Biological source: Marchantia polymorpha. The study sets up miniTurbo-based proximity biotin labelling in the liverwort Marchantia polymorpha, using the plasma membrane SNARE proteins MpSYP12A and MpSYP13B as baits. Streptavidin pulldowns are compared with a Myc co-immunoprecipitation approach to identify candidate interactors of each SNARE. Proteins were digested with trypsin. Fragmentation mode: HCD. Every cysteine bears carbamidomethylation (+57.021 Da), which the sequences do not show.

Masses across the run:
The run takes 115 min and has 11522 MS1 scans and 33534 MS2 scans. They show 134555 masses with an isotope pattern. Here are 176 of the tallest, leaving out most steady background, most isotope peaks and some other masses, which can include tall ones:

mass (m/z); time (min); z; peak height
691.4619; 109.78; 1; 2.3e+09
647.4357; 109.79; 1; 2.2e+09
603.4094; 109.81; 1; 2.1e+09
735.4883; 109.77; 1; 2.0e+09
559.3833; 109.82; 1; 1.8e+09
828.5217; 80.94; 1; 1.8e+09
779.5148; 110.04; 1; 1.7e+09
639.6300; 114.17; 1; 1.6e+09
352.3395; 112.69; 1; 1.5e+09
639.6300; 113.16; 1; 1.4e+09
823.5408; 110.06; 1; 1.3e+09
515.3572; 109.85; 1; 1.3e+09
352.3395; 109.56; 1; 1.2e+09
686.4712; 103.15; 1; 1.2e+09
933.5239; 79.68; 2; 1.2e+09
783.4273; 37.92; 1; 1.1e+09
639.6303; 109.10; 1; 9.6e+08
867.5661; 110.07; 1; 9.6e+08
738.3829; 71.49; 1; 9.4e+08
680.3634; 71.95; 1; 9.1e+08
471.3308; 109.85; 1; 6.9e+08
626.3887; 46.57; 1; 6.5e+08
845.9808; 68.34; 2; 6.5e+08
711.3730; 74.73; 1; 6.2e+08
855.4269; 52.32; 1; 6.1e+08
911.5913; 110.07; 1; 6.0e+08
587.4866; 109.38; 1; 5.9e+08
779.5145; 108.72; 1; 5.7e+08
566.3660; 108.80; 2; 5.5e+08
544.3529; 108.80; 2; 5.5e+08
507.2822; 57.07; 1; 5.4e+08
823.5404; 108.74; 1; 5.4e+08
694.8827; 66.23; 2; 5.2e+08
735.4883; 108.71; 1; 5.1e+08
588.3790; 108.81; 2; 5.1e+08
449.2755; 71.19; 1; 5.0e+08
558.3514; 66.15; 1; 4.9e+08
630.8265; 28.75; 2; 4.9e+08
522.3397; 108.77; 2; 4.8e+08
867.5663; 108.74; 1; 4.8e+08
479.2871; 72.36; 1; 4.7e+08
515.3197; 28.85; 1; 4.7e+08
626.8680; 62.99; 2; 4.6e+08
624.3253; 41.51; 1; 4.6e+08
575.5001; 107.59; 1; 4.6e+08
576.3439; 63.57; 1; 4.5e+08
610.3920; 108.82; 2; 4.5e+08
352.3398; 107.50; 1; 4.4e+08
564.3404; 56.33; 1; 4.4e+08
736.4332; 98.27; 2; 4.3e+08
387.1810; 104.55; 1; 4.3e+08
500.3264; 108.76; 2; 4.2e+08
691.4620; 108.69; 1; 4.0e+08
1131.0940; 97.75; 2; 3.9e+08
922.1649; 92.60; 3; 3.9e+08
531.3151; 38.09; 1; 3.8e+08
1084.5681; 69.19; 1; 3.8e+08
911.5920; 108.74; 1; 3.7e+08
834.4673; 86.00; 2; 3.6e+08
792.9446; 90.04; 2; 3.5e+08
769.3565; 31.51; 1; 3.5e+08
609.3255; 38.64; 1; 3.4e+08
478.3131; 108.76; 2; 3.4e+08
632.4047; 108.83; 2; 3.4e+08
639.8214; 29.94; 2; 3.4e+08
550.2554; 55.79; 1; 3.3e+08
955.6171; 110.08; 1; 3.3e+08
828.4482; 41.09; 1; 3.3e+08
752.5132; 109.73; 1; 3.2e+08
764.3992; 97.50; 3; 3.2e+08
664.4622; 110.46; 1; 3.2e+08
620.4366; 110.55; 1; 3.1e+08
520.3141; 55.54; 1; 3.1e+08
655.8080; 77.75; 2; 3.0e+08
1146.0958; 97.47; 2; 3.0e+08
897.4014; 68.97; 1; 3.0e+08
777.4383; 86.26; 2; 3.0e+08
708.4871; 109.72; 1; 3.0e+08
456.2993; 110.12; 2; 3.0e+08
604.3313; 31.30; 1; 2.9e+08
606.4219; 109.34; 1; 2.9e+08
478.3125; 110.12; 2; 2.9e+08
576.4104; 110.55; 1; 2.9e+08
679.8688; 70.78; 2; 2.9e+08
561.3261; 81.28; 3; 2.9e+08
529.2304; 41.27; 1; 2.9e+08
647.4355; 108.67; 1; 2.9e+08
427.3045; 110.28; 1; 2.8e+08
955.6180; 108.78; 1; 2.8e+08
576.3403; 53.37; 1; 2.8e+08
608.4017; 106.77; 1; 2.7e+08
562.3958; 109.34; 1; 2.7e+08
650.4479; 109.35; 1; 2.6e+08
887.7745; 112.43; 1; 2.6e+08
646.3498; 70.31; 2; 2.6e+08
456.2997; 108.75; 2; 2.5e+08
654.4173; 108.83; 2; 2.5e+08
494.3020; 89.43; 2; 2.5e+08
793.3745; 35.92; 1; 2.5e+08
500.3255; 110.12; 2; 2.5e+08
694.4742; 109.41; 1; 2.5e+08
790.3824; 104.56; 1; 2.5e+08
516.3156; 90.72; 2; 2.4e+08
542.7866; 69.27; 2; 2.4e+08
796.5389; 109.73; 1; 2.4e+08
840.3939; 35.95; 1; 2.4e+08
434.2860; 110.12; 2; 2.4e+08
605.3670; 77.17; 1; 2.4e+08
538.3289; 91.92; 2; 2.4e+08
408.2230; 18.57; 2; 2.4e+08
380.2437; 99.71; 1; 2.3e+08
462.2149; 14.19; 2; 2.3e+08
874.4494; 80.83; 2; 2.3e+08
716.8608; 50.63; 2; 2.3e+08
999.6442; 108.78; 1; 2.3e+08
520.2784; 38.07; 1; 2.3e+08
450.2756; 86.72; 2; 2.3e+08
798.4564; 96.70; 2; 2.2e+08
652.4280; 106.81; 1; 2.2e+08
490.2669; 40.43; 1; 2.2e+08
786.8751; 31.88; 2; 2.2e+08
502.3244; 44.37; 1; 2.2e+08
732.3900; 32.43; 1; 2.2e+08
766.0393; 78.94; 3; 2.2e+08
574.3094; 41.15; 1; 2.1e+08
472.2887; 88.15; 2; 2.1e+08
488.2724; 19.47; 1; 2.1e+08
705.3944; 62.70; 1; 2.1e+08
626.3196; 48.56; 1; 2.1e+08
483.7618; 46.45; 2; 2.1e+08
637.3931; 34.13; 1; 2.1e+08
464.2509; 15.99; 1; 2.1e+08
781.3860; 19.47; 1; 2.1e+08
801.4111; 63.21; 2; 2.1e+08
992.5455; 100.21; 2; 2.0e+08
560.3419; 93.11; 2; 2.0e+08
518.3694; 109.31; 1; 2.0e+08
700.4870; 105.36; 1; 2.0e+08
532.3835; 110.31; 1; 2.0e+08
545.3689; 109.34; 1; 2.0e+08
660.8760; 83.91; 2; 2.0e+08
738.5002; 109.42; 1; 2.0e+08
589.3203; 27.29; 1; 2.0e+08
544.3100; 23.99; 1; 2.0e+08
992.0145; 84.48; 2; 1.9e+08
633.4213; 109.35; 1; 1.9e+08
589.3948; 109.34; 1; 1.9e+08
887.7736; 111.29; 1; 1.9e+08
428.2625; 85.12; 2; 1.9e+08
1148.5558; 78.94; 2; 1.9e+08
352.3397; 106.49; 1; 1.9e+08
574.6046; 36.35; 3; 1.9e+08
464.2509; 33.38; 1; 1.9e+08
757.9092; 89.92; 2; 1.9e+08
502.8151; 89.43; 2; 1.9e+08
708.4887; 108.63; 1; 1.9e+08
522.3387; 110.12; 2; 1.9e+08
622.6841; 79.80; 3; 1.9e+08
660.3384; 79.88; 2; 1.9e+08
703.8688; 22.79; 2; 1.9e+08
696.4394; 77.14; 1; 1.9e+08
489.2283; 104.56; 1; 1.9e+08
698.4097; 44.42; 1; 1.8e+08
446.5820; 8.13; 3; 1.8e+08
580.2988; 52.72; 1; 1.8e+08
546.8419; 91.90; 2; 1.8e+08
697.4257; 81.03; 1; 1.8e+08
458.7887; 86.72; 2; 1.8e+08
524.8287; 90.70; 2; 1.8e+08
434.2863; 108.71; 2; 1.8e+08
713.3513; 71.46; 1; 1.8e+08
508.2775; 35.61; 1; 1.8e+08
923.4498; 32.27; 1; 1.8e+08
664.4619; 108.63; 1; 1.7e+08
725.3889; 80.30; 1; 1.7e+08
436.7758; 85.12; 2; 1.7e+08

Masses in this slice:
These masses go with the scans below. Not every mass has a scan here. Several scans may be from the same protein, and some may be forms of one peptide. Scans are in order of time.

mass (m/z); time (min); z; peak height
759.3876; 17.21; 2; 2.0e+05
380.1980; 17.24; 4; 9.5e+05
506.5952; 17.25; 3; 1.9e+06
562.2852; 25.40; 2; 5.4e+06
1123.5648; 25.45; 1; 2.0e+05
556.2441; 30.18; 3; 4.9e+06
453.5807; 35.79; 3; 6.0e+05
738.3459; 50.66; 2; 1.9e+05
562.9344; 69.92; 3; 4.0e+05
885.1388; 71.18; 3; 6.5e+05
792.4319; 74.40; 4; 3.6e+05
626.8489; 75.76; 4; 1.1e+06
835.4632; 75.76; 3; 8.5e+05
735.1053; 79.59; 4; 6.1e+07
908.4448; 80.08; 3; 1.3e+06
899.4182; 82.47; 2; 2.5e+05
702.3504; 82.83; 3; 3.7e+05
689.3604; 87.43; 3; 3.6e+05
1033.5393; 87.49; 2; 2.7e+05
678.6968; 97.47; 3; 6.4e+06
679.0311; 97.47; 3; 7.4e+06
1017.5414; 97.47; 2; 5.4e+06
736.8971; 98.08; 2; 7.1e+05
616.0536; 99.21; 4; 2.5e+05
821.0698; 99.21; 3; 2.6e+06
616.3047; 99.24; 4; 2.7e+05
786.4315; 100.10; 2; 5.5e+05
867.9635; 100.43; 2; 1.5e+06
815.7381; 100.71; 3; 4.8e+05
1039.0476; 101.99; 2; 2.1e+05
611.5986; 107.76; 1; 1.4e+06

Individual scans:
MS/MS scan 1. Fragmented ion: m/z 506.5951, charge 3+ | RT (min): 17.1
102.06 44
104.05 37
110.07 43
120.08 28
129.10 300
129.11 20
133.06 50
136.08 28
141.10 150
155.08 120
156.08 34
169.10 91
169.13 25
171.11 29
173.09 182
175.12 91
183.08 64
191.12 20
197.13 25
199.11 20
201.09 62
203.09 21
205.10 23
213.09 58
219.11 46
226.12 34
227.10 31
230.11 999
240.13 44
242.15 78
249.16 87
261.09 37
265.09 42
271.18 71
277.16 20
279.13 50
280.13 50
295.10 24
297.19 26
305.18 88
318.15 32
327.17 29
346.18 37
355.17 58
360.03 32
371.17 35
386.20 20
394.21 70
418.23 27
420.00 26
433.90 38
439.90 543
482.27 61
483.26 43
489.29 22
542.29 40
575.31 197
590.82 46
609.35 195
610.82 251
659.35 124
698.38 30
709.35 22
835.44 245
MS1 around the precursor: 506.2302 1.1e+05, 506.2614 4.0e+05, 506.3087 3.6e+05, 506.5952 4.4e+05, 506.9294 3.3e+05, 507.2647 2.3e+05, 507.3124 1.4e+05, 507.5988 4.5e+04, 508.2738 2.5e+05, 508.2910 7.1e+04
Peptide: EAPAGEKPEPVRTH (confidence 0.99)
Peaks accounted for: {"y12+++": 439.90, "y11++": 610.82, "y7": 835.44, "y10++": 575.31, "y5": 609.35, "a2": 173.09, "y12++": 659.35, "y5++": 305.18, "b2-H2O": 183.08, "b2": 201.09, "y8++": 482.27, "b3-H2O": 280.13, "internal-APA": 240.13, "a1": 102.06, "internal-PAGEK": 483.26, "imm(H)": 110.07, "y1": 156.08, "internal-PAG": 226.12, "internal-AGEK": 386.20}

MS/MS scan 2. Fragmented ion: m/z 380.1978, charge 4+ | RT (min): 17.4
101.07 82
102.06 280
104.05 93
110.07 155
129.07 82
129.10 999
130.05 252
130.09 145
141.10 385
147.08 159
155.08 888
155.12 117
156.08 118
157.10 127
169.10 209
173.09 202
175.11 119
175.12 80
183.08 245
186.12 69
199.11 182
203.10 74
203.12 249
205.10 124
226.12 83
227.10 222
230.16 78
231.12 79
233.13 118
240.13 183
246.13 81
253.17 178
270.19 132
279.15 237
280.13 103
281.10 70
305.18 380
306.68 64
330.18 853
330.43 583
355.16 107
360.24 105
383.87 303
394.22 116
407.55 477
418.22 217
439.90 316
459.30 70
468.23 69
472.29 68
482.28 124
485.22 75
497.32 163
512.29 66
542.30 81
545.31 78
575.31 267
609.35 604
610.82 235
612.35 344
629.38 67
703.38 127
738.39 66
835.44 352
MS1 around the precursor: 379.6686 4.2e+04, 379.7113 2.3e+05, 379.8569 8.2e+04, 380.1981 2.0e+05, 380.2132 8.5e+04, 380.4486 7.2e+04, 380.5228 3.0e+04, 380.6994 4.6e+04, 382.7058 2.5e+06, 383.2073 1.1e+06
Same neutral mass as scan 1, in a different charge state and at about the same time. Recurring here: that scan's y1, y5, y5++, y7, y8++, y10++, y11++ and y12+++.
Peptide: EAPAGEKPEPVRTH (confidence 0.99)
Peaks accounted for: {"y12++++": 330.18, "y5": 609.35, "y12++++ M+1": 330.43, "y11+++": 407.55, "y5++": 305.18, "y7": 835.44, "y12+++": 439.90, "y10+++": 383.87, "a1": 102.06, "y10++": 575.31, "b2-H2O": 183.08, "y7+++": 279.15, "y11++": 610.82, "y7++": 418.22, "a2": 173.09, "internal-APA": 240.13, "imm(H)": 110.07, "y8++": 482.28, "y1": 156.08, "b3-H2O": 280.13, "internal-PAG": 226.12, "y2++": 129.07, "y4": 512.29, "y6": 738.39}

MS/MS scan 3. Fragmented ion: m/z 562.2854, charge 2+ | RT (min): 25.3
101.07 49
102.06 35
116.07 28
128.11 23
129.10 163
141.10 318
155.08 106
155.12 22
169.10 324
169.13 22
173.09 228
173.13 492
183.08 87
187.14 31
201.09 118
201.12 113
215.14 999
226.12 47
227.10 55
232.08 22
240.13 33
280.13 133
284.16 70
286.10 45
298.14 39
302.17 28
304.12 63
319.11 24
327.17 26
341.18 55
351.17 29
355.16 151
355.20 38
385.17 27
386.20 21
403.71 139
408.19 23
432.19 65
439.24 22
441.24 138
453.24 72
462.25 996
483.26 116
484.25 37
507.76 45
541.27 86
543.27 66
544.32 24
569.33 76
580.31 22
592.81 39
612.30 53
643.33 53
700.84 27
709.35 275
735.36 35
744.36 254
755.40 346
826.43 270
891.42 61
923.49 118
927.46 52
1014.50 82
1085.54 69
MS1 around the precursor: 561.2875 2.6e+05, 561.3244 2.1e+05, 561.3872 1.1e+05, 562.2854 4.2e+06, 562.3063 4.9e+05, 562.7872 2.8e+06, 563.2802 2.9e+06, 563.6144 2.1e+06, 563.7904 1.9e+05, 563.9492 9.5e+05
Compared with scan 1, this peptide measures about 394.21 Da lighter. The peaks in common include scan 1's b2. Moved by the same mass, divided by the ion's charge: that scan's y5 to 215.14 (y2 here), y7 to 441.24 (y4 here), y12++ to 462.25 (y9++ here).
Peptide: EAPAGEKPEPV (confidence 0.99)
Peaks accounted for: {"y2": 215.14, "y9++": 462.25, "y7": 755.40, "internal-AP": 169.10, "internal-AP-CO": 141.10, "y8": 826.43, "a2": 173.09, "internal-PAGE": 355.16, "y4": 441.24, "b3-H2O": 280.13, "b2": 201.09, "y9": 923.49, "internal-PAGEK": 483.26, "b2-H2O": 183.08, "y5": 569.33, "y9-H2O++": 453.24, "b9-H2O": 891.42, "internal-PE": 227.10, "internal-PAG": 226.12, "b3": 298.14, "internal-EKP": 355.20, "a1": 102.06, "internal-APA": 240.13, "b4-H2O": 351.17, "b5-H2O": 408.19, "internal-PAGEKP": 580.31, "internal-AGEK": 386.20}

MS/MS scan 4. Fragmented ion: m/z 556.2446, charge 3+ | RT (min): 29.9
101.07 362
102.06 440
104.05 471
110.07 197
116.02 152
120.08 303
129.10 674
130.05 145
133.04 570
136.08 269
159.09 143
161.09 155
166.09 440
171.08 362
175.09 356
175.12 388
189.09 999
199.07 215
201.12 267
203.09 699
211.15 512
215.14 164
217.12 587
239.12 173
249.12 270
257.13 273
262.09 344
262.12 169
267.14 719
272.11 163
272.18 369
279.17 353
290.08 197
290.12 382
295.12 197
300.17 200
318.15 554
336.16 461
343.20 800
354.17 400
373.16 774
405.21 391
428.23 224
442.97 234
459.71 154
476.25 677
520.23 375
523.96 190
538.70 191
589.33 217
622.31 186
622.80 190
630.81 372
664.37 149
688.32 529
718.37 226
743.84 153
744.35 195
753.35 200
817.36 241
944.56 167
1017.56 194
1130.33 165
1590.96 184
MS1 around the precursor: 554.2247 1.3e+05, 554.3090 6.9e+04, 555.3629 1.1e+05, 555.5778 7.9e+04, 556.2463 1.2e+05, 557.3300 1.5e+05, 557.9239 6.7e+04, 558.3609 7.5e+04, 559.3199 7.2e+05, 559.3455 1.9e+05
Peptide: CEDQREEELATER via the M+2 peak (confidence 0.99)
Peaks accounted for: {"y4": 476.25, "a1": 133.04, "y11++": 688.32, "imm(E)": 102.06, "y3": 405.21, "y1": 175.12, "y10++": 630.81, "imm(Q)": 101.07, "a2": 262.09, "y6": 718.37, "y5": 589.33, "b2": 290.08, "y12-H2O++ M+1": 744.35, "b8++": 538.70, "y10-NH3++": 622.31, "y12-H2O++": 743.84}

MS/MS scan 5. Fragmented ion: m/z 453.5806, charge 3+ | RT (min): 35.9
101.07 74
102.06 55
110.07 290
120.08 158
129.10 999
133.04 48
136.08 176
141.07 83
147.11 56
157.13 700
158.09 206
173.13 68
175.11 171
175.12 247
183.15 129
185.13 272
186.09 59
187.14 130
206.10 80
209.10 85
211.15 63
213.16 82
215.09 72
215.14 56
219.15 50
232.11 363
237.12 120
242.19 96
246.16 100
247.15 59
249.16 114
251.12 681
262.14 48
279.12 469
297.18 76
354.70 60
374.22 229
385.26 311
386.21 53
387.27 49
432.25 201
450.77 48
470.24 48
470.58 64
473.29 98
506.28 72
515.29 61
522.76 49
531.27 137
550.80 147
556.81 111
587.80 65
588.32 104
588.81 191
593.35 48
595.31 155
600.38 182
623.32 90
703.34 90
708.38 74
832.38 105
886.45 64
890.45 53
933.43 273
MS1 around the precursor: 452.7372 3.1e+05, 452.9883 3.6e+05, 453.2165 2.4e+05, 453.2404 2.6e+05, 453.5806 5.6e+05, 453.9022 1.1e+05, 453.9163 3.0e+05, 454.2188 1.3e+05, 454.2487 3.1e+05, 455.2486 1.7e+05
Peptide: LALKTEDDVQAR (confidence 0.99)
Peaks accounted for: {"a2": 157.13, "y8": 933.43, "b2": 185.13, "y1": 175.12, "y3": 374.22, "y1-NH3": 158.09, "y9++": 531.27, "y7": 832.38, "y5": 588.32, "y2": 246.16, "y4": 473.29, "y11++": 623.32, "y6": 703.34, "imm(Q)": 101.07, "y10++": 587.80, "b8": 886.45, "imm(E)": 102.06, "b7++": 386.21, "y9-NH3++": 522.76}

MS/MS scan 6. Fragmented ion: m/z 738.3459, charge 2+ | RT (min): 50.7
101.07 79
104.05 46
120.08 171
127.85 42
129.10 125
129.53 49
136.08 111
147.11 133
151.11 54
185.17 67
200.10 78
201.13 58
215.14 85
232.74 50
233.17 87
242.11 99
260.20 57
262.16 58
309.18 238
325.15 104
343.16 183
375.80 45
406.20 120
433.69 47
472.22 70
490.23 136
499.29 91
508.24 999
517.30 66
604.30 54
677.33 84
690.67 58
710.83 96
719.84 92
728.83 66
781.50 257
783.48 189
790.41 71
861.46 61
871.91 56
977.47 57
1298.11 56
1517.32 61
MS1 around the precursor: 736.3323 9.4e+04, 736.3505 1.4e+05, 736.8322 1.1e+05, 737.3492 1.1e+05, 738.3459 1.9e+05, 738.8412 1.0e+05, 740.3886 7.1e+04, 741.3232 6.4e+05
Peptide: no peptide assigned

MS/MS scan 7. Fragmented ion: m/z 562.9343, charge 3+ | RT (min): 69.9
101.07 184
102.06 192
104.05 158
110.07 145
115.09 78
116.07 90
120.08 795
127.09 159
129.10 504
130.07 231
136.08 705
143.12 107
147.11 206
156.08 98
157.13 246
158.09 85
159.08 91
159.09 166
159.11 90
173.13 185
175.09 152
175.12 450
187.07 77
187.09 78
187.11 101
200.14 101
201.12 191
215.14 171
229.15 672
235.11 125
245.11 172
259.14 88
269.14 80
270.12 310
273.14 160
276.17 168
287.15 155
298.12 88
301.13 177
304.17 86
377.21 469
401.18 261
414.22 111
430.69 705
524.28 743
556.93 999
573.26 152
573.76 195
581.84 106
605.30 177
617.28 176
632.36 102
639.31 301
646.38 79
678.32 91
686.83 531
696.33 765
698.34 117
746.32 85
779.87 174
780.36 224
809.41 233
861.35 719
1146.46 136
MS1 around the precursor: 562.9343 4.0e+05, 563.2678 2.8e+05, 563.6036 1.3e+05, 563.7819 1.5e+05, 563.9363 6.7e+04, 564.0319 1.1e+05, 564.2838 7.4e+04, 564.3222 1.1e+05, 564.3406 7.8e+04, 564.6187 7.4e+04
Peptide: QWYREDLGDFTTR (confidence 0.99)
Peaks accounted for: {"precursor-H2O+++": 556.93, "imm(F)": 120.08, "y6": 696.33, "y4": 524.28, "b6-NH3": 861.35, "imm(Y)": 136.08, "b6-H2O++": 430.69, "y11++": 686.83, "y3": 377.21, "y1": 175.12, "y5": 639.31, "internal-RED": 401.18, "y7": 809.41, "y12++ M+1": 780.36, "b9-H2O++ M+1": 573.76, "imm(E)": 102.06, "a1": 101.07, "y10++": 605.30, "b4-NH3": 617.28, "y12++": 779.87, "y2": 276.17, "imm(W)": 159.09, "a2": 287.15, "b9-H2O++": 573.26, "y6-H2O": 678.32, "b2-NH3": 298.12, "y2-NH3": 259.14, "y1-NH3": 158.09, "b5-NH3": 746.32}

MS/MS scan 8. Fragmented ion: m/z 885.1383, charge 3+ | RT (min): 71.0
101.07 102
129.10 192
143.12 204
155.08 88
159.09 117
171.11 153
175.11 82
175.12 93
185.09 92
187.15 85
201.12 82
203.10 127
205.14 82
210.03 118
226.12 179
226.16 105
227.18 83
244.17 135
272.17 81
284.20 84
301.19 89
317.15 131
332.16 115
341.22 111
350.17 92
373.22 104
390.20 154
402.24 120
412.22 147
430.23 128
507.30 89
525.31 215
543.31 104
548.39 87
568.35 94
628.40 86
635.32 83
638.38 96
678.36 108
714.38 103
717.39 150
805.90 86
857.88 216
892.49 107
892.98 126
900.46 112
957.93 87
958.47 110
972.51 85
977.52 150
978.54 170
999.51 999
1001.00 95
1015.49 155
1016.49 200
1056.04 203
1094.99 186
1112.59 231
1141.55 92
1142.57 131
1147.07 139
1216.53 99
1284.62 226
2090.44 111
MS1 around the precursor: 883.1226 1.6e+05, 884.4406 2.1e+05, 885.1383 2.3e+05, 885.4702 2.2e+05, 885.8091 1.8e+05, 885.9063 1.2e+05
Peptide: TTGGILLPTTAQSKPQGGEVVEVGEGK (confidence 0.90)
Peaks accounted for: {"y20++": 999.51, "y22++": 1112.59, "b6-H2O": 525.31, "y21++": 1056.04, "y1-H2O": 129.10, "y4": 390.20, "y7": 717.39, "b5-H2O": 412.22, "b4": 317.15, "b5": 430.23, "b2": 203.10, "a5": 402.24, "y18++": 900.46, "internal-GGIL": 341.22, "b6": 543.31, "imm(Q)": 101.07, "b7-H2O": 638.38, "b2-H2O": 185.09, "y16-NH3++": 805.90, "internal-GIL": 284.20, "a2": 175.11}

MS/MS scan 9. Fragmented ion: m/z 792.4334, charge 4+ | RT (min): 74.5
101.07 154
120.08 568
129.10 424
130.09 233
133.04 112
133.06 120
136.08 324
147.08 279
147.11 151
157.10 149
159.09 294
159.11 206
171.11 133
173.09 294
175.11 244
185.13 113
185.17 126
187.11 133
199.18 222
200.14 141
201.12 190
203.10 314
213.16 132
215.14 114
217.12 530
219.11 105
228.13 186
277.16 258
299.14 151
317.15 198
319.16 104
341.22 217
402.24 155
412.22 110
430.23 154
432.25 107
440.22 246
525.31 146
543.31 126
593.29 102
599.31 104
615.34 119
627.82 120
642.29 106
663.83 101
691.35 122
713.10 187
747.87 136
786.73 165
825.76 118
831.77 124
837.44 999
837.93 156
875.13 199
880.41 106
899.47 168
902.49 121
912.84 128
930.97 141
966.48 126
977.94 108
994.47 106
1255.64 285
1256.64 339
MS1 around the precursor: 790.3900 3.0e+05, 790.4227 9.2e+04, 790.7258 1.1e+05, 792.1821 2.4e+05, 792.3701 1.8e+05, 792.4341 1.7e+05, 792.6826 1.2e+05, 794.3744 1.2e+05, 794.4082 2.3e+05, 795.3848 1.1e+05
Peptide: TTGGILLPTTAQSKPQGGEVVEVGEGKVIGDK via the M+1 peak (confidence 0.85)
Peaks accounted for: {"y25+++": 837.44, "y1-H2O": 129.10, "b2": 203.10, "y25++": 1255.64, "a2": 175.11, "y1-NH3": 130.09, "internal-GGIL": 341.22, "y26+++": 875.13, "b4": 317.15, "internal-GGI": 228.13, "a5": 402.24, "b5": 430.23, "imm(Q)": 101.07, "b4-H2O": 299.14, "y1": 147.11, "b6-H2O": 525.31, "y27+++": 912.84, "b6": 543.31, "y9": 902.49, "y12++": 615.34, "b5-H2O": 412.22, "y4": 432.25, "y3": 319.16}

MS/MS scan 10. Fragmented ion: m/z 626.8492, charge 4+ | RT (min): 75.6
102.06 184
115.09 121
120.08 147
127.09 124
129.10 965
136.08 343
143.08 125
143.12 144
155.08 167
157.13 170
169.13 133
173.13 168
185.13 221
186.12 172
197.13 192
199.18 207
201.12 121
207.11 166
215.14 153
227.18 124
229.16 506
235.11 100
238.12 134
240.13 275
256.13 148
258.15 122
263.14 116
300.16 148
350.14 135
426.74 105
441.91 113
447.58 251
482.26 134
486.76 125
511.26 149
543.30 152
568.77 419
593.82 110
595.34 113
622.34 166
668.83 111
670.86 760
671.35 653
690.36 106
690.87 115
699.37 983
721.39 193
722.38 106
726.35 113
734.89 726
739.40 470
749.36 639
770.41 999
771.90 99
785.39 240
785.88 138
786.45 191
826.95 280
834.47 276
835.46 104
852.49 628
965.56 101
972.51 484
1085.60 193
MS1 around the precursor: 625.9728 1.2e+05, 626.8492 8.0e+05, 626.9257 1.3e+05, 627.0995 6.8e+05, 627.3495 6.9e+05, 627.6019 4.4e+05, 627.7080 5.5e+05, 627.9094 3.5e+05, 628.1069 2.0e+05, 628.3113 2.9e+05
Peptide: EKPVVGEIIAAGPGTIGEDGTRKPL (confidence 0.99)
Peaks accounted for: {"y16++": 770.41, "y14++": 699.37, "y13++": 670.86, "y15++": 734.89, "b8": 852.49, "y2": 229.16, "y9": 972.51, "b7": 739.40, "y17++": 826.95, "b8-H2O": 834.47, "b2-H2O": 240.13, "y13+++": 447.58, "internal-IA": 185.13, "internal-II-CO": 199.18, "y10": 1085.60, "b7-H2O": 721.39, "internal-PV": 197.13, "y7": 786.45, "a1": 102.06, "internal-IA-CO": 157.13, "internal-GP": 155.08, "y12++": 622.34, "internal-TI": 215.14, "y10++": 543.30, "internal-GEI": 300.16, "internal-PGT": 256.13, "internal-PVVGE": 482.26, "internal-PGT-H2O": 238.12, "internal-PV-CO": 169.13, "internal-AA": 143.08, "y9++": 486.76, "internal-II": 227.18, "internal-GP-CO": 127.09, "b2": 258.15, "internal-AA-CO": 115.09, "y14-NH3++": 690.87, "internal-PVVGEI": 595.34, "y11++": 593.82, "y14-H2O++": 690.36, "b8++": 426.74, "b8-NH3": 835.46}

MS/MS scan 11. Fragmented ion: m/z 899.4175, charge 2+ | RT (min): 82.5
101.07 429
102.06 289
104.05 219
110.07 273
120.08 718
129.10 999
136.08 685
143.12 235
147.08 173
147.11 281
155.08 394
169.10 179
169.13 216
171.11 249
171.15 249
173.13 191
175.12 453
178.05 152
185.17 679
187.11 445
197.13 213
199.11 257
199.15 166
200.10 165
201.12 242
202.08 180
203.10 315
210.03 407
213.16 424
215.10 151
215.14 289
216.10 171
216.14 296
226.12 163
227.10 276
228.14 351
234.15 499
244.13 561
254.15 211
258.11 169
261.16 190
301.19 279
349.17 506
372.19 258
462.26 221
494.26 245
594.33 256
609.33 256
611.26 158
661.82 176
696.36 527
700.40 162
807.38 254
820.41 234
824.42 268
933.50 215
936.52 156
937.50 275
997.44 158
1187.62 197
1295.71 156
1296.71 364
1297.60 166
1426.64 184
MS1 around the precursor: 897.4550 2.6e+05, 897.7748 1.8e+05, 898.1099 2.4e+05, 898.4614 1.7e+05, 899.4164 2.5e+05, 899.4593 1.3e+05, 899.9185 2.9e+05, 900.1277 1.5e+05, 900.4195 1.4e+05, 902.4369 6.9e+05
Peptide: SGVQENDMLQSFIDSK (confidence 0.99)
Peaks accounted for: {"y1-H2O": 129.10, "imm(F)": 120.08, "b3": 244.13, "y6": 696.36, "y3": 349.17, "y2": 234.15, "imm(Q)": 101.07, "a3": 216.14, "imm(E)": 102.06, "y1": 147.11, "y8": 937.50, "y7": 824.42, "b4": 372.19, "y5": 609.33, "y7-NH3": 807.38, "y4": 462.26, "imm(M)": 104.05, "y12": 1426.64, "y11": 1297.60, "b3-H2O": 226.12}

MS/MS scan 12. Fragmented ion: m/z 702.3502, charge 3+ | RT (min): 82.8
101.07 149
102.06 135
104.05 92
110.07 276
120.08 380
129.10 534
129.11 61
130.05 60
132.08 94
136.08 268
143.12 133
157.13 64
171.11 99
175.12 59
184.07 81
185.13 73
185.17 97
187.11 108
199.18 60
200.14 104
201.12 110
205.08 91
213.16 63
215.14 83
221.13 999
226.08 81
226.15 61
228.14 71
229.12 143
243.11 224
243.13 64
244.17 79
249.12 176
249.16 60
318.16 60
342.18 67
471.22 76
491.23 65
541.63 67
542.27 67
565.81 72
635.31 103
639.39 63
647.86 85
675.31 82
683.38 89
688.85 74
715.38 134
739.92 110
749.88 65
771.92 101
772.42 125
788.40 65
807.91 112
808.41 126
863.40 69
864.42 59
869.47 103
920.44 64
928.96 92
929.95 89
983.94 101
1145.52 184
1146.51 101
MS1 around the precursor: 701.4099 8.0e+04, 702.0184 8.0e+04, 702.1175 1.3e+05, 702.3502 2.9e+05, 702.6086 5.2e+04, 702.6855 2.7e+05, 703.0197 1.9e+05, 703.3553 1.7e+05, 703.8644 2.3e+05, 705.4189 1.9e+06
Peptide: TFNQVEIKPEMIGHYLGE (confidence 0.80)
Peaks accounted for: {"a2": 221.13, "imm(F)": 120.08, "imm(H)": 110.07, "imm(Y)": 136.08, "y10": 1145.52, "b2": 249.12, "imm(Q)": 101.07, "imm(E)": 102.06, "y14++ M+1": 808.41, "y14++": 807.91, "imm(M)": 104.05, "y16++": 928.96, "y2": 205.08, "y6": 675.31, "internal-PEMI": 471.22, "internal-NQV": 342.18, "y7": 788.40, "b4": 491.23, "y13-NH3++": 749.88, "y16-NH3++": 920.44, "y1-H2O": 130.05, "y3": 318.16}

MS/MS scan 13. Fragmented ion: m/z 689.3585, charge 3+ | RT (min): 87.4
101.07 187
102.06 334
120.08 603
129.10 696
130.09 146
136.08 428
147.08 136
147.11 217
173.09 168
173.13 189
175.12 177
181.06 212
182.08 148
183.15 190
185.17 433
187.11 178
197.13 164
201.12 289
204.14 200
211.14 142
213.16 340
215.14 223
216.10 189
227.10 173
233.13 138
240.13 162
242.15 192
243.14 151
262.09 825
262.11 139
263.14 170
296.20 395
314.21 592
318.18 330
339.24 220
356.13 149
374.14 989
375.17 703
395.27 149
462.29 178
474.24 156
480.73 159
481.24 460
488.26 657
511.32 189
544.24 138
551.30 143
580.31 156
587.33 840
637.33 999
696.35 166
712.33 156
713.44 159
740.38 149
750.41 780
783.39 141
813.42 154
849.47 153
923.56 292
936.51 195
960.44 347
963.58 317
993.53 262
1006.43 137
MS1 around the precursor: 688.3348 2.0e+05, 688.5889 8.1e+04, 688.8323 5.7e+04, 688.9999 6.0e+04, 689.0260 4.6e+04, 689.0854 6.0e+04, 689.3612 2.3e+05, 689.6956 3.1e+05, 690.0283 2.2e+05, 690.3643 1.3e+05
Peptide: NM(ox)IIVPEM(ox)IGSVIGVYNGK (confidence 0.99)
Peaks accounted for: {"y6": 637.33, "internal-PEM(ox)": 374.14, "b5": 587.33, "b2": 262.09, "y7": 750.41, "b3": 375.17, "y1-H2O": 129.10, "b4": 488.26, "y4": 481.24, "internal-IV-CO": 185.17, "imm(Y)": 136.08, "b8": 960.44, "internal-IV": 213.16, "imm(E)": 102.06, "y3": 318.18, "y10": 993.53, "y1": 147.11, "y2": 204.14, "y9": 936.51, "y2-NH3": 187.11, "internal-PE": 227.10, "internal-VY": 263.14, "internal-VP": 197.13, "y5": 580.31, "b7": 813.42, "y8": 849.47, "internal-PEM(ox)-H2O": 356.13, "y14++": 740.38, "y1-NH3": 130.09, "internal-PEM(ox)IG": 544.24}

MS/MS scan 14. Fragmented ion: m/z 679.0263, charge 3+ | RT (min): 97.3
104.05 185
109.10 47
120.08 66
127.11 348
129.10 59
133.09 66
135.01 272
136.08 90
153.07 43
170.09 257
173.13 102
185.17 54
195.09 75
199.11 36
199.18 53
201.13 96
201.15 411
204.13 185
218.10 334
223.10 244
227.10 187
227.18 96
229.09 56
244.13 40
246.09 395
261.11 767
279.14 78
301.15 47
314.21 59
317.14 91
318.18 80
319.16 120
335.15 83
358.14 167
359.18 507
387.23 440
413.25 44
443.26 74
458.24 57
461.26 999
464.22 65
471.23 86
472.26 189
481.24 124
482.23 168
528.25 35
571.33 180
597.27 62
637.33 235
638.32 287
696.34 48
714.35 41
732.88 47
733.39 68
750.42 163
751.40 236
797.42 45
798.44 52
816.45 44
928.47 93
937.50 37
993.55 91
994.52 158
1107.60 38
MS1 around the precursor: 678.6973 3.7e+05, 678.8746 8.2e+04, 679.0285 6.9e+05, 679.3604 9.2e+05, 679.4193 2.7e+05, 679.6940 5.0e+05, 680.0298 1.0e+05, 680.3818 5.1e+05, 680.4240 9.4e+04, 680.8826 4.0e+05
Peptide: NMIIVPEMIGSVIGVYN(deam)GK (confidence 0.55)
Peaks accounted for: {"b3": 359.18, "b2": 246.09, "a2": 218.10, "y6": 638.32, "y7": 751.40, "b4": 472.26, "imm(M)": 104.05, "y2": 204.13, "b5": 571.33, "y4": 482.23, "internal-PEM": 358.14, "y10": 994.52, "y3": 319.16, "b8": 928.47, "imm(Y)": 136.08, "internal-PEMI": 471.23, "y4-H2O": 464.22, "y1-H2O": 129.10, "y3-H2O": 301.15, "y14++": 732.88, "b7": 797.42, "internal-GSV": 244.13, "y11": 1107.60, "y9": 937.50, "internal-PEMIG": 528.25}

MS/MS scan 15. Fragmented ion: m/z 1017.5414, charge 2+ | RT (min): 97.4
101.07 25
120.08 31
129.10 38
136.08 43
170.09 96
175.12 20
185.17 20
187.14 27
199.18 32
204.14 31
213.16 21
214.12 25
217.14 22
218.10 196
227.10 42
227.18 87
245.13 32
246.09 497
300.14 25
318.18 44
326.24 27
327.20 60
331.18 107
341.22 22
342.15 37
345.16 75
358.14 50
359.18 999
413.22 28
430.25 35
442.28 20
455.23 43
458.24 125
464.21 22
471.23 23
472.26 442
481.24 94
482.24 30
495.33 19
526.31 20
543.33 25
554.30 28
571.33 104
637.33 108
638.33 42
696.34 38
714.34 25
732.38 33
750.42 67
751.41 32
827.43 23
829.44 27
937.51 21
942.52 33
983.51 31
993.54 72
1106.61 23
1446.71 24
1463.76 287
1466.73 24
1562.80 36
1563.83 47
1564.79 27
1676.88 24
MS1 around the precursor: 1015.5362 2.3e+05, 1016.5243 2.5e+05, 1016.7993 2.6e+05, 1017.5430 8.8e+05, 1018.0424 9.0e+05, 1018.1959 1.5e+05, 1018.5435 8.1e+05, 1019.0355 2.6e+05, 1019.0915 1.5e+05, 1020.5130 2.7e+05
Relative to scan 13, the neutral mass is about 31.99 Da lighter. Shared peaks include scan 13's y2, y3, y4, y6, y7 and y10.
Peptide: NMIIVPEMIGSVIGVYNGK (confidence 0.99)
Peaks accounted for: {"b3": 359.18, "b2": 246.09, "b4": 472.26, "y14": 1463.76, "a2": 218.10, "y6": 637.33, "a3": 331.18, "b5": 571.33, "y4": 481.24, "internal-II": 227.18, "y10": 993.54, "y7": 750.42, "internal-PEM": 358.14, "y3": 318.18, "imm(Y)": 136.08, "b4-NH3": 455.23, "internal-PE": 227.10, "y1-H2O": 129.10, "b3-NH3": 342.15, "y14++": 732.38, "internal-MI": 245.13, "internal-II-CO": 199.18, "y2": 204.14, "b5-NH3": 554.30, "internal-IIV": 326.24, "a5": 543.33, "internal-PEMI": 471.23, "y11": 1106.61, "y4-NH3": 464.21, "internal-MI-CO": 217.14, "internal-IV": 213.16, "internal-IV-CO": 185.17}

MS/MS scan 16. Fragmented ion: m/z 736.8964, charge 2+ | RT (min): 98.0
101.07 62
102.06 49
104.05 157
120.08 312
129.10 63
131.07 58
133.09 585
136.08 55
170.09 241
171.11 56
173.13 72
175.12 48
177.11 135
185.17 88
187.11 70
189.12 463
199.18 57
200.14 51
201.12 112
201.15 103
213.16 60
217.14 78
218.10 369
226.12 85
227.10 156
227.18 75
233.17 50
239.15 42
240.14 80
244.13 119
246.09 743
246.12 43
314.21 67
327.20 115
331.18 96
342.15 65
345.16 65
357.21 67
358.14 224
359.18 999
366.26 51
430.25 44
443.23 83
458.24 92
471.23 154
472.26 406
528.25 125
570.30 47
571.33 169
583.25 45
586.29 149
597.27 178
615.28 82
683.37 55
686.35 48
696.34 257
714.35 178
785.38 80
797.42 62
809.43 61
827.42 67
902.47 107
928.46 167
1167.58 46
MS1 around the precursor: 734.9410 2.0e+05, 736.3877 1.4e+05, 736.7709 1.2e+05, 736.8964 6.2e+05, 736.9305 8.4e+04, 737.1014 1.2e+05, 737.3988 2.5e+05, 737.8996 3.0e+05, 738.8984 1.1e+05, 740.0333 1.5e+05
Against scan 15, the neutral mass is about 561.29 Da lighter. The peaks in common include that scan's b2, b3, b4 and b5. Moved by the same mass: that scan's y7 to 189.12 (y2 here), y14 to 902.47 (y9 here).
Peptide: NMIIVPEMIGSVIG (confidence 0.99)
Peaks accounted for: {"b3": 359.18, "b2": 246.09, "y2": 189.12, "b4": 472.26, "a2": 218.10, "internal-PEM": 358.14, "b5": 571.33, "b8": 928.46, "imm(M)": 104.05, "internal-PE": 227.10, "internal-PEMI": 471.23, "internal-PEMIG": 528.25, "internal-GSV": 244.13, "y9": 902.47, "a3": 331.18, "internal-IV-CO": 185.17, "internal-GSV-H2O": 226.12, "internal-PEMIGS": 615.28, "internal-II": 227.18, "internal-SV": 187.11, "y4-H2O": 357.21, "b3-NH3": 342.15, "b7": 797.42, "internal-IV": 213.16, "internal-II-CO": 199.18, "y2-H2O": 171.11, "imm(E)": 102.06, "b11-H2O": 1167.58}

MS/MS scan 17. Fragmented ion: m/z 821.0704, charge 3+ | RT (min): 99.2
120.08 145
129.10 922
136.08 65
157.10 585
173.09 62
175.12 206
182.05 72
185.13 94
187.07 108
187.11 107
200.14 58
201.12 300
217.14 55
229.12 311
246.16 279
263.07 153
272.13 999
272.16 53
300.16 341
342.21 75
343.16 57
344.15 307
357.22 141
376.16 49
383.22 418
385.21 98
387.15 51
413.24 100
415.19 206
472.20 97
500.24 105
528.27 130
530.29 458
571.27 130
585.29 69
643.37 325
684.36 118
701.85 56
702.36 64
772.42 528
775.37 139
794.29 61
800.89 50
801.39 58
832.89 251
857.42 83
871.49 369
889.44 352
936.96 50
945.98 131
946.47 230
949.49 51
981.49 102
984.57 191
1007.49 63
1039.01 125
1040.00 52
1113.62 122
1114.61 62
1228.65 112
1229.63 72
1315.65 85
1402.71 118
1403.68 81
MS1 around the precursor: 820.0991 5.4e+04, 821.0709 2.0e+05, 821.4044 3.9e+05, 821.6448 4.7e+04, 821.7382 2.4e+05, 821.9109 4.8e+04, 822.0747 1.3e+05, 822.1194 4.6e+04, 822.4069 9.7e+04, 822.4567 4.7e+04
Peptide: GVDLDALLDM(ox)SSDELVELFHAR (confidence 0.99)
Peaks accounted for: {"b3": 272.13, "a2": 129.10, "b2": 157.10, "y6": 772.42, "y4": 530.29, "y3": 383.22, "y7": 871.49, "y15++": 889.44, "internal-LDA": 300.16, "y5": 643.37, "internal-DL": 229.12, "internal-DLD": 344.15, "internal-DL-CO": 201.12, "y2": 246.16, "y14++": 832.89, "y16++ M+1": 946.47, "internal-DLDA": 415.19, "y1": 175.12, "y8": 984.57, "internal-DM(ox)": 263.07, "imm(F)": 120.08, "a4": 357.22, "y13++": 775.37, "y16++": 945.98, "b6": 571.27, "y18++": 1039.01, "y9": 1113.62, "b7": 684.36, "y12": 1402.71, "y10": 1228.65, "internal-DA": 187.07, "b5": 500.24, "y17++": 981.49, "internal-LDAL": 413.24, "b4": 385.21, "internal-AL": 185.13, "internal-LLD": 342.21, "y12++ M+1": 702.36, "y14-CH4SO++ M+1": 801.39, "y12++": 701.85, "y17-CH4SO++": 949.49, "y14-CH4SO++": 800.89, "y16-H2O++": 936.96, "internal-LDM(ox)": 376.16}

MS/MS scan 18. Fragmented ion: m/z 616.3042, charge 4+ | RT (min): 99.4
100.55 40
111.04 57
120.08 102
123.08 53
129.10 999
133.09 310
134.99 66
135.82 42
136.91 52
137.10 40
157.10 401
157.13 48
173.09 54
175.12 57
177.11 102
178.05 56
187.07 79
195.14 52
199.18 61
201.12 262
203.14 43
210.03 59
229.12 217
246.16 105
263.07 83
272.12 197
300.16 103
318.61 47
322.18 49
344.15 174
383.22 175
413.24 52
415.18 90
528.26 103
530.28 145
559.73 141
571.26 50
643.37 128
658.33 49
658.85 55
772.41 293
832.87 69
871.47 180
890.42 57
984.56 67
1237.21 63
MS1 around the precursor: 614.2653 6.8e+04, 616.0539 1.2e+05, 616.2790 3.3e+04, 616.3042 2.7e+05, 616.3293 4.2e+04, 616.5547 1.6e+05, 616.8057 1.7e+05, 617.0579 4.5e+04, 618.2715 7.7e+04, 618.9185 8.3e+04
Peptide: GVDLDALLDM(ox)SSDELVELFHAR via the M+1 peak (confidence 0.99)
Peaks accounted for: {"a2": 129.10, "b2": 157.10, "y6": 772.41, "internal-DL-CO": 201.12, "internal-DL": 229.12, "b3": 272.12, "y7": 871.47, "y3": 383.22, "internal-DLD": 344.15, "y4": 530.28, "y5": 643.37, "y2": 246.16, "internal-LDA": 300.16, "imm(F)": 120.08, "internal-DLDA": 415.18, "internal-DM(ox)": 263.07, "internal-DA": 187.07, "y14++": 832.87, "y8": 984.56, "y1": 175.12, "internal-LDAL": 413.24, "b6": 571.26, "y11++": 658.33, "y5++": 322.18}

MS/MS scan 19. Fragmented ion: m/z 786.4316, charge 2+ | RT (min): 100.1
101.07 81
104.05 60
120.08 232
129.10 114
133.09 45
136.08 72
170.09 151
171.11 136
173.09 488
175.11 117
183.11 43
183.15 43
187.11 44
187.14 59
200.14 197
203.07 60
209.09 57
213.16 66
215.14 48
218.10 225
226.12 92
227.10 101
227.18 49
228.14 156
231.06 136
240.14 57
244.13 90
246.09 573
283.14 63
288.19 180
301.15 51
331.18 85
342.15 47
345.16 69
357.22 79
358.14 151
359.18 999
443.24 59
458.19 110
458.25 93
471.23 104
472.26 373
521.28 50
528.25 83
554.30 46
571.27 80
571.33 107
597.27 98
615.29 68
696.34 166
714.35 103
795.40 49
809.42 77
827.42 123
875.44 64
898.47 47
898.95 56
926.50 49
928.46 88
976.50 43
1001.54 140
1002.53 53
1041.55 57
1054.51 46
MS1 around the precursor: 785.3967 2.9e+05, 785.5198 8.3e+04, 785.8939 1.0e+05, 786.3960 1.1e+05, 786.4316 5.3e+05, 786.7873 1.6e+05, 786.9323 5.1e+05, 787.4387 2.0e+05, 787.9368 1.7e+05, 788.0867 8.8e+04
Against scan 16, this peptide measures about 99.07 Da heavier. Recurring here: that scan's b2, b3, b4, b5 and b8. Moved by the same mass: that scan's y2 to 288.19 (y3 here), y9 to 1001.54 (y10 here).
Peptide: NMIIVPEMIGSVIGV (confidence 0.99)
Peaks accounted for: {"b3": 359.18, "b2": 246.09, "b4": 472.26, "a2": 218.10, "y3": 288.19, "internal-PEM": 358.14, "y10": 1001.54, "y2": 175.11, "b5": 571.33, "internal-PEMI": 471.23, "internal-GSV-H2O": 226.12, "internal-GSV": 244.13, "b8": 928.46, "a3": 331.18, "internal-PEMIG": 528.25, "internal-IGSV": 357.22, "internal-PEMIGS": 615.29, "imm(M)": 104.05, "b9": 1041.55, "b3-NH3": 342.15, "b5-NH3": 554.30}

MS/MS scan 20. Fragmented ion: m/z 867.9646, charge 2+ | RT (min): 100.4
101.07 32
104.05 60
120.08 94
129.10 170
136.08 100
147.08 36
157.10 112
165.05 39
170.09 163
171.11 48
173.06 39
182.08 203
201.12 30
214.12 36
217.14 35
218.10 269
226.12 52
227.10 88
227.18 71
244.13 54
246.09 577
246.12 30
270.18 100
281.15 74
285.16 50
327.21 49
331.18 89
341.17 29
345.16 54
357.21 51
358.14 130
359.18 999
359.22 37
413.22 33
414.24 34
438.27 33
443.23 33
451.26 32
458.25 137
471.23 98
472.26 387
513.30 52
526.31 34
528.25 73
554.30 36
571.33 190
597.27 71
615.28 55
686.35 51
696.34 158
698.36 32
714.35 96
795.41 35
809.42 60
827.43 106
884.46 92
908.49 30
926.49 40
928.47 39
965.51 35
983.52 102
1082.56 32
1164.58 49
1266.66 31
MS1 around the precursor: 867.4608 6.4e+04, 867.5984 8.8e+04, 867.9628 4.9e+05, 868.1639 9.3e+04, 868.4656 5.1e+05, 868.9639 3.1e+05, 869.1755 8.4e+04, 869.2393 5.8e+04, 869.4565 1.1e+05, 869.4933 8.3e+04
Compared with scan 19, this peptide measures about 163.07 Da heavier. The peaks in common include scan 19's b2, b3, b4, b5 and b8. Moved by the same mass: that scan's y3 to 451.26 (y4 here).
Peptide: NMIIVPEMIGSVIGVY (confidence 0.99)
Peaks accounted for: {"b3": 359.18, "b2": 246.09, "b4": 472.26, "a2": 218.10, "y1": 182.08, "b5": 571.33, "internal-GV-CO": 129.10, "internal-PEM": 358.14, "internal-GV": 157.10, "imm(Y)": 136.08, "internal-VIG": 270.18, "internal-PEMI": 471.23, "a3": 331.18, "internal-PE": 227.10, "y2": 281.15, "internal-PEMIG": 528.25, "internal-II": 227.18, "imm(M)": 104.05, "internal-PEMIGS": 615.28, "internal-GSV": 244.13, "internal-GSV-H2O": 226.12, "internal-IGSV": 357.21, "internal-IG": 171.11, "b8": 928.47, "b5-NH3": 554.30, "y4": 451.26, "b12-H2O": 1266.66, "b3-H2O": 341.17}

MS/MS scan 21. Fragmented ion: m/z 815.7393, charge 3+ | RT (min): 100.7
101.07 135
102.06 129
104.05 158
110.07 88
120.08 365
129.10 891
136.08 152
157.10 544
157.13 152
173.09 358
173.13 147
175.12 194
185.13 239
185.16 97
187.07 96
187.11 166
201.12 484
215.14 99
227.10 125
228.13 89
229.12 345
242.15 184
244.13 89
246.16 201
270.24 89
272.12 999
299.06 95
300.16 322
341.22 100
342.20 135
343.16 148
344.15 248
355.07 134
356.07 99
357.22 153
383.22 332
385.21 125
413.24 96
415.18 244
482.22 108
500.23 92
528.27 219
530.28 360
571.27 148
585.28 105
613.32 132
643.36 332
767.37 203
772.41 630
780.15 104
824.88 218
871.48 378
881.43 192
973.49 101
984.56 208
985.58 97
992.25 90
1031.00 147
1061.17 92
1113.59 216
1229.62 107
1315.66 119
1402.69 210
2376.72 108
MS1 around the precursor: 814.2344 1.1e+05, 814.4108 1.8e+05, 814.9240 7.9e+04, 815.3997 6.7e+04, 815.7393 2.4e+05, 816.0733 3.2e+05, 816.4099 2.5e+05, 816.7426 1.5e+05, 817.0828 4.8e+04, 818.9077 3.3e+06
Relative to scan 17, the neutral mass is about 15.99 Da lighter. Recurring here: that scan's y2, y3, y4, y5, y6, y7, y8 and y12. Shifted by that mass, divided by the ion's charge: that scan's y13++ to 767.37, y14++ to 824.88, y15++ to 881.43, y17++ to 973.49, y18++ to 1031.00.
Peptide: GVDLDALLDMSSDELVELFHAR (confidence 0.99)
Peaks accounted for: {"b3": 272.12, "a2": 129.10, "y6": 772.41, "b2": 157.10, "internal-DL-CO": 201.12, "y7": 871.48, "imm(F)": 120.08, "y4": 530.28, "internal-DL": 229.12, "y3": 383.22, "y5": 643.36, "internal-LDA": 300.16, "internal-DLD": 344.15, "internal-DLDA": 415.18, "internal-AL": 185.13, "y14++": 824.88, "y9": 1113.59, "y12": 1402.69, "y8": 984.56, "y13++": 767.37, "y2": 246.16, "y1": 175.12, "y15++": 881.43, "imm(M)": 104.05, "a4": 357.22, "internal-AL-CO": 157.13, "b6": 571.27, "y18++": 1031.00, "internal-LLD": 342.20, "imm(E)": 102.06, "b4": 385.21, "y11": 1315.66, "b5-H2O": 482.22, "y17++": 973.49, "internal-DA": 187.07, "internal-LDAL": 413.24, "b5": 500.23, "a3": 244.13, "imm(H)": 110.07}

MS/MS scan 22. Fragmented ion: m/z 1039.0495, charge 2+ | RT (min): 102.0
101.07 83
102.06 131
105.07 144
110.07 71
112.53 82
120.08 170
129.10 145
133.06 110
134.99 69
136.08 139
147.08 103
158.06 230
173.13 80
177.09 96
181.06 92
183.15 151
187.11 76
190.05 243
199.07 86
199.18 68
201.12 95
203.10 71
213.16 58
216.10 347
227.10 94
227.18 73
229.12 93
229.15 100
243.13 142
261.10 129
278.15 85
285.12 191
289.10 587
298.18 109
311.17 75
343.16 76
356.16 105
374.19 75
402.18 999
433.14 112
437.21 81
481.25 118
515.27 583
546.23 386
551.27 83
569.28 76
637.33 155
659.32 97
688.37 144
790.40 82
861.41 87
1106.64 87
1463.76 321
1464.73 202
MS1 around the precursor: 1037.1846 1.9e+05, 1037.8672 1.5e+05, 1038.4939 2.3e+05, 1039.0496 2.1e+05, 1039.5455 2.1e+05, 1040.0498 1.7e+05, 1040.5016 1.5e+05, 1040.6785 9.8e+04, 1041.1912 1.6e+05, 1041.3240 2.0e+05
Peptide: (carb)-NMIIVPEMIGSVIGVYNGK (confidence 0.40)
Peaks accounted for: {"b3": 402.18, "b2": 289.10, "b4": 515.27, "y14": 1463.76, "b1": 158.06, "y6": 637.33, "y1-H2O": 129.10, "imm(Y)": 136.08, "imm(E)": 102.06, "a2": 261.10, "y2-NH3": 187.11, "a3": 374.19}

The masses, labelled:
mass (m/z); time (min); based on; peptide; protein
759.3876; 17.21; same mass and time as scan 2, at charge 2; EAPAGEKPEPVRTH; 40S ribosomal protein S15 (A0AAF6B0Y3)
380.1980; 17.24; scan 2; EAPAGEKPEPVRTH; 40S ribosomal protein S15 (A0AAF6B0Y3)
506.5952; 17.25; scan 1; EAPAGEKPEPVRTH; 40S ribosomal protein S15 (A0AAF6B0Y3)
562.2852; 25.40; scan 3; EAPAGEKPEPV; 40S ribosomal protein S15 (A0AAF6B0Y3)
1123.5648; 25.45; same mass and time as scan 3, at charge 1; EAPAGEKPEPV; 40S ribosomal protein S15 (A0AAF6B0Y3)
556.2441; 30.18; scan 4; CEDQREEELATER via the M+2 peak; GYF domain-containing protein (A0A176VRI1)
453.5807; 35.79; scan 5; LALKTEDDVQAR; GYF domain-containing protein (A0A176VRI1)
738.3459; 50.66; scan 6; not assigned; -
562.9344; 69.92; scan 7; QWYREDLGDFTTR; GYF domain-containing protein (A0A176VRI1)
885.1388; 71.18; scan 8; TTGGILLPTTAQSKPQGGEVVEVGEGK; 20 kDa chaperonin, chloroplastic (A0A176VF36)
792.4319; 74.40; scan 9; TTGGILLPTTAQSKPQGGEVVEVGEGKVIGDK via the M+1 peak; 20 kDa chaperonin, chloroplastic (A0A176VF36)
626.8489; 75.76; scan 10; EKPVVGEIIAAGPGTIGEDGTRKPL; 20 kDa chaperonin, chloroplastic (A0A176VF36)
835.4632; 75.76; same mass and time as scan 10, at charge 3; EKPVVGEIIAAGPGTIGEDGTRKPL; 20 kDa chaperonin, chloroplastic (A0A176VF36)
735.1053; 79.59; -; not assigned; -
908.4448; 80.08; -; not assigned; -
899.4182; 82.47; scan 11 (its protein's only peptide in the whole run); SGVQENDMLQSFIDSK; sterol 14alpha-demethylase (A0A176VPB2) (rests on one peptide)
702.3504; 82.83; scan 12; TFNQVEIKPEMIGHYLGE (uncertain); 40S ribosomal protein S15 (A0AAF6B0Y3), if the peptide is right
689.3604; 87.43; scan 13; NM(ox)IIVPEM(ox)IGSVIGVYNGK; 40S ribosomal protein S15 (A0AAF6B0Y3)
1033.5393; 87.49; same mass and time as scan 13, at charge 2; NM(ox)IIVPEM(ox)IGSVIGVYNGK; 40S ribosomal protein S15 (A0AAF6B0Y3)
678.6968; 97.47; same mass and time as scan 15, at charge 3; NMIIVPEMIGSVIGVYNGK; 40S ribosomal protein S15 (A0AAF6B0Y3)
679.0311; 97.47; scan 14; NMIIVPEMIGSVIGVYN(deam)GK (uncertain); 40S ribosomal protein S15 (A0AAF6B0Y3), if the peptide is right
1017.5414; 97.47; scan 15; NMIIVPEMIGSVIGVYNGK; 40S ribosomal protein S15 (A0AAF6B0Y3)
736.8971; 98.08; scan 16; NMIIVPEMIGSVIG; 40S ribosomal protein S15 (A0AAF6B0Y3)
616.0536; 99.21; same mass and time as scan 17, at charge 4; GVDLDALLDM(ox)SSDELVELFHAR; 40S ribosomal protein S15 (A0AAF6B0Y3)
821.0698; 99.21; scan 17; GVDLDALLDM(ox)SSDELVELFHAR; 40S ribosomal protein S15 (A0AAF6B0Y3)
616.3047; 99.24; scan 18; GVDLDALLDM(ox)SSDELVELFHAR via the M+1 peak; 40S ribosomal protein S15 (A0AAF6B0Y3)
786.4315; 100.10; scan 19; NMIIVPEMIGSVIGV; 40S ribosomal protein S15 (A0AAF6B0Y3)
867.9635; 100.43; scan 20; NMIIVPEMIGSVIGVY; 40S ribosomal protein S15 (A0AAF6B0Y3)
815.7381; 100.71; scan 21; GVDLDALLDMSSDELVELFHAR; 40S ribosomal protein S15 (A0AAF6B0Y3)
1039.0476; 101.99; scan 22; (carb)-NMIIVPEMIGSVIGVYNGK (only a guess); 40S ribosomal protein S15 (A0AAF6B0Y3), if the peptide is right
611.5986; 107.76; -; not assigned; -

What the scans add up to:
- Scans 1, 2, 3, 13, 15, 16, 17, 18, 19, 20 and 21: 7 peptides of 40S ribosomal protein S15 (Mp_3g15000, A0AAF6B0Y3). These scans cover residues 85-106, 132-145 and 148-166 of its 211 residues. Scans 12, 14 and 22 may belong here too.
- Scans 4, 5 and 7: 3 peptides of GYF domain-containing protein (AXG93_1231s1160, A0A176VRI1). These scans cover residues 113-125, 158-169 and 402-414 of its 450 residues.
- Scans 8, 9 and 10: 3 peptides of 20 kDa chaperonin, chloroplastic (AXG93_1040s1240, A0A176VF36). These scans cover residues 80-111 and 190-214 of its 253 residues.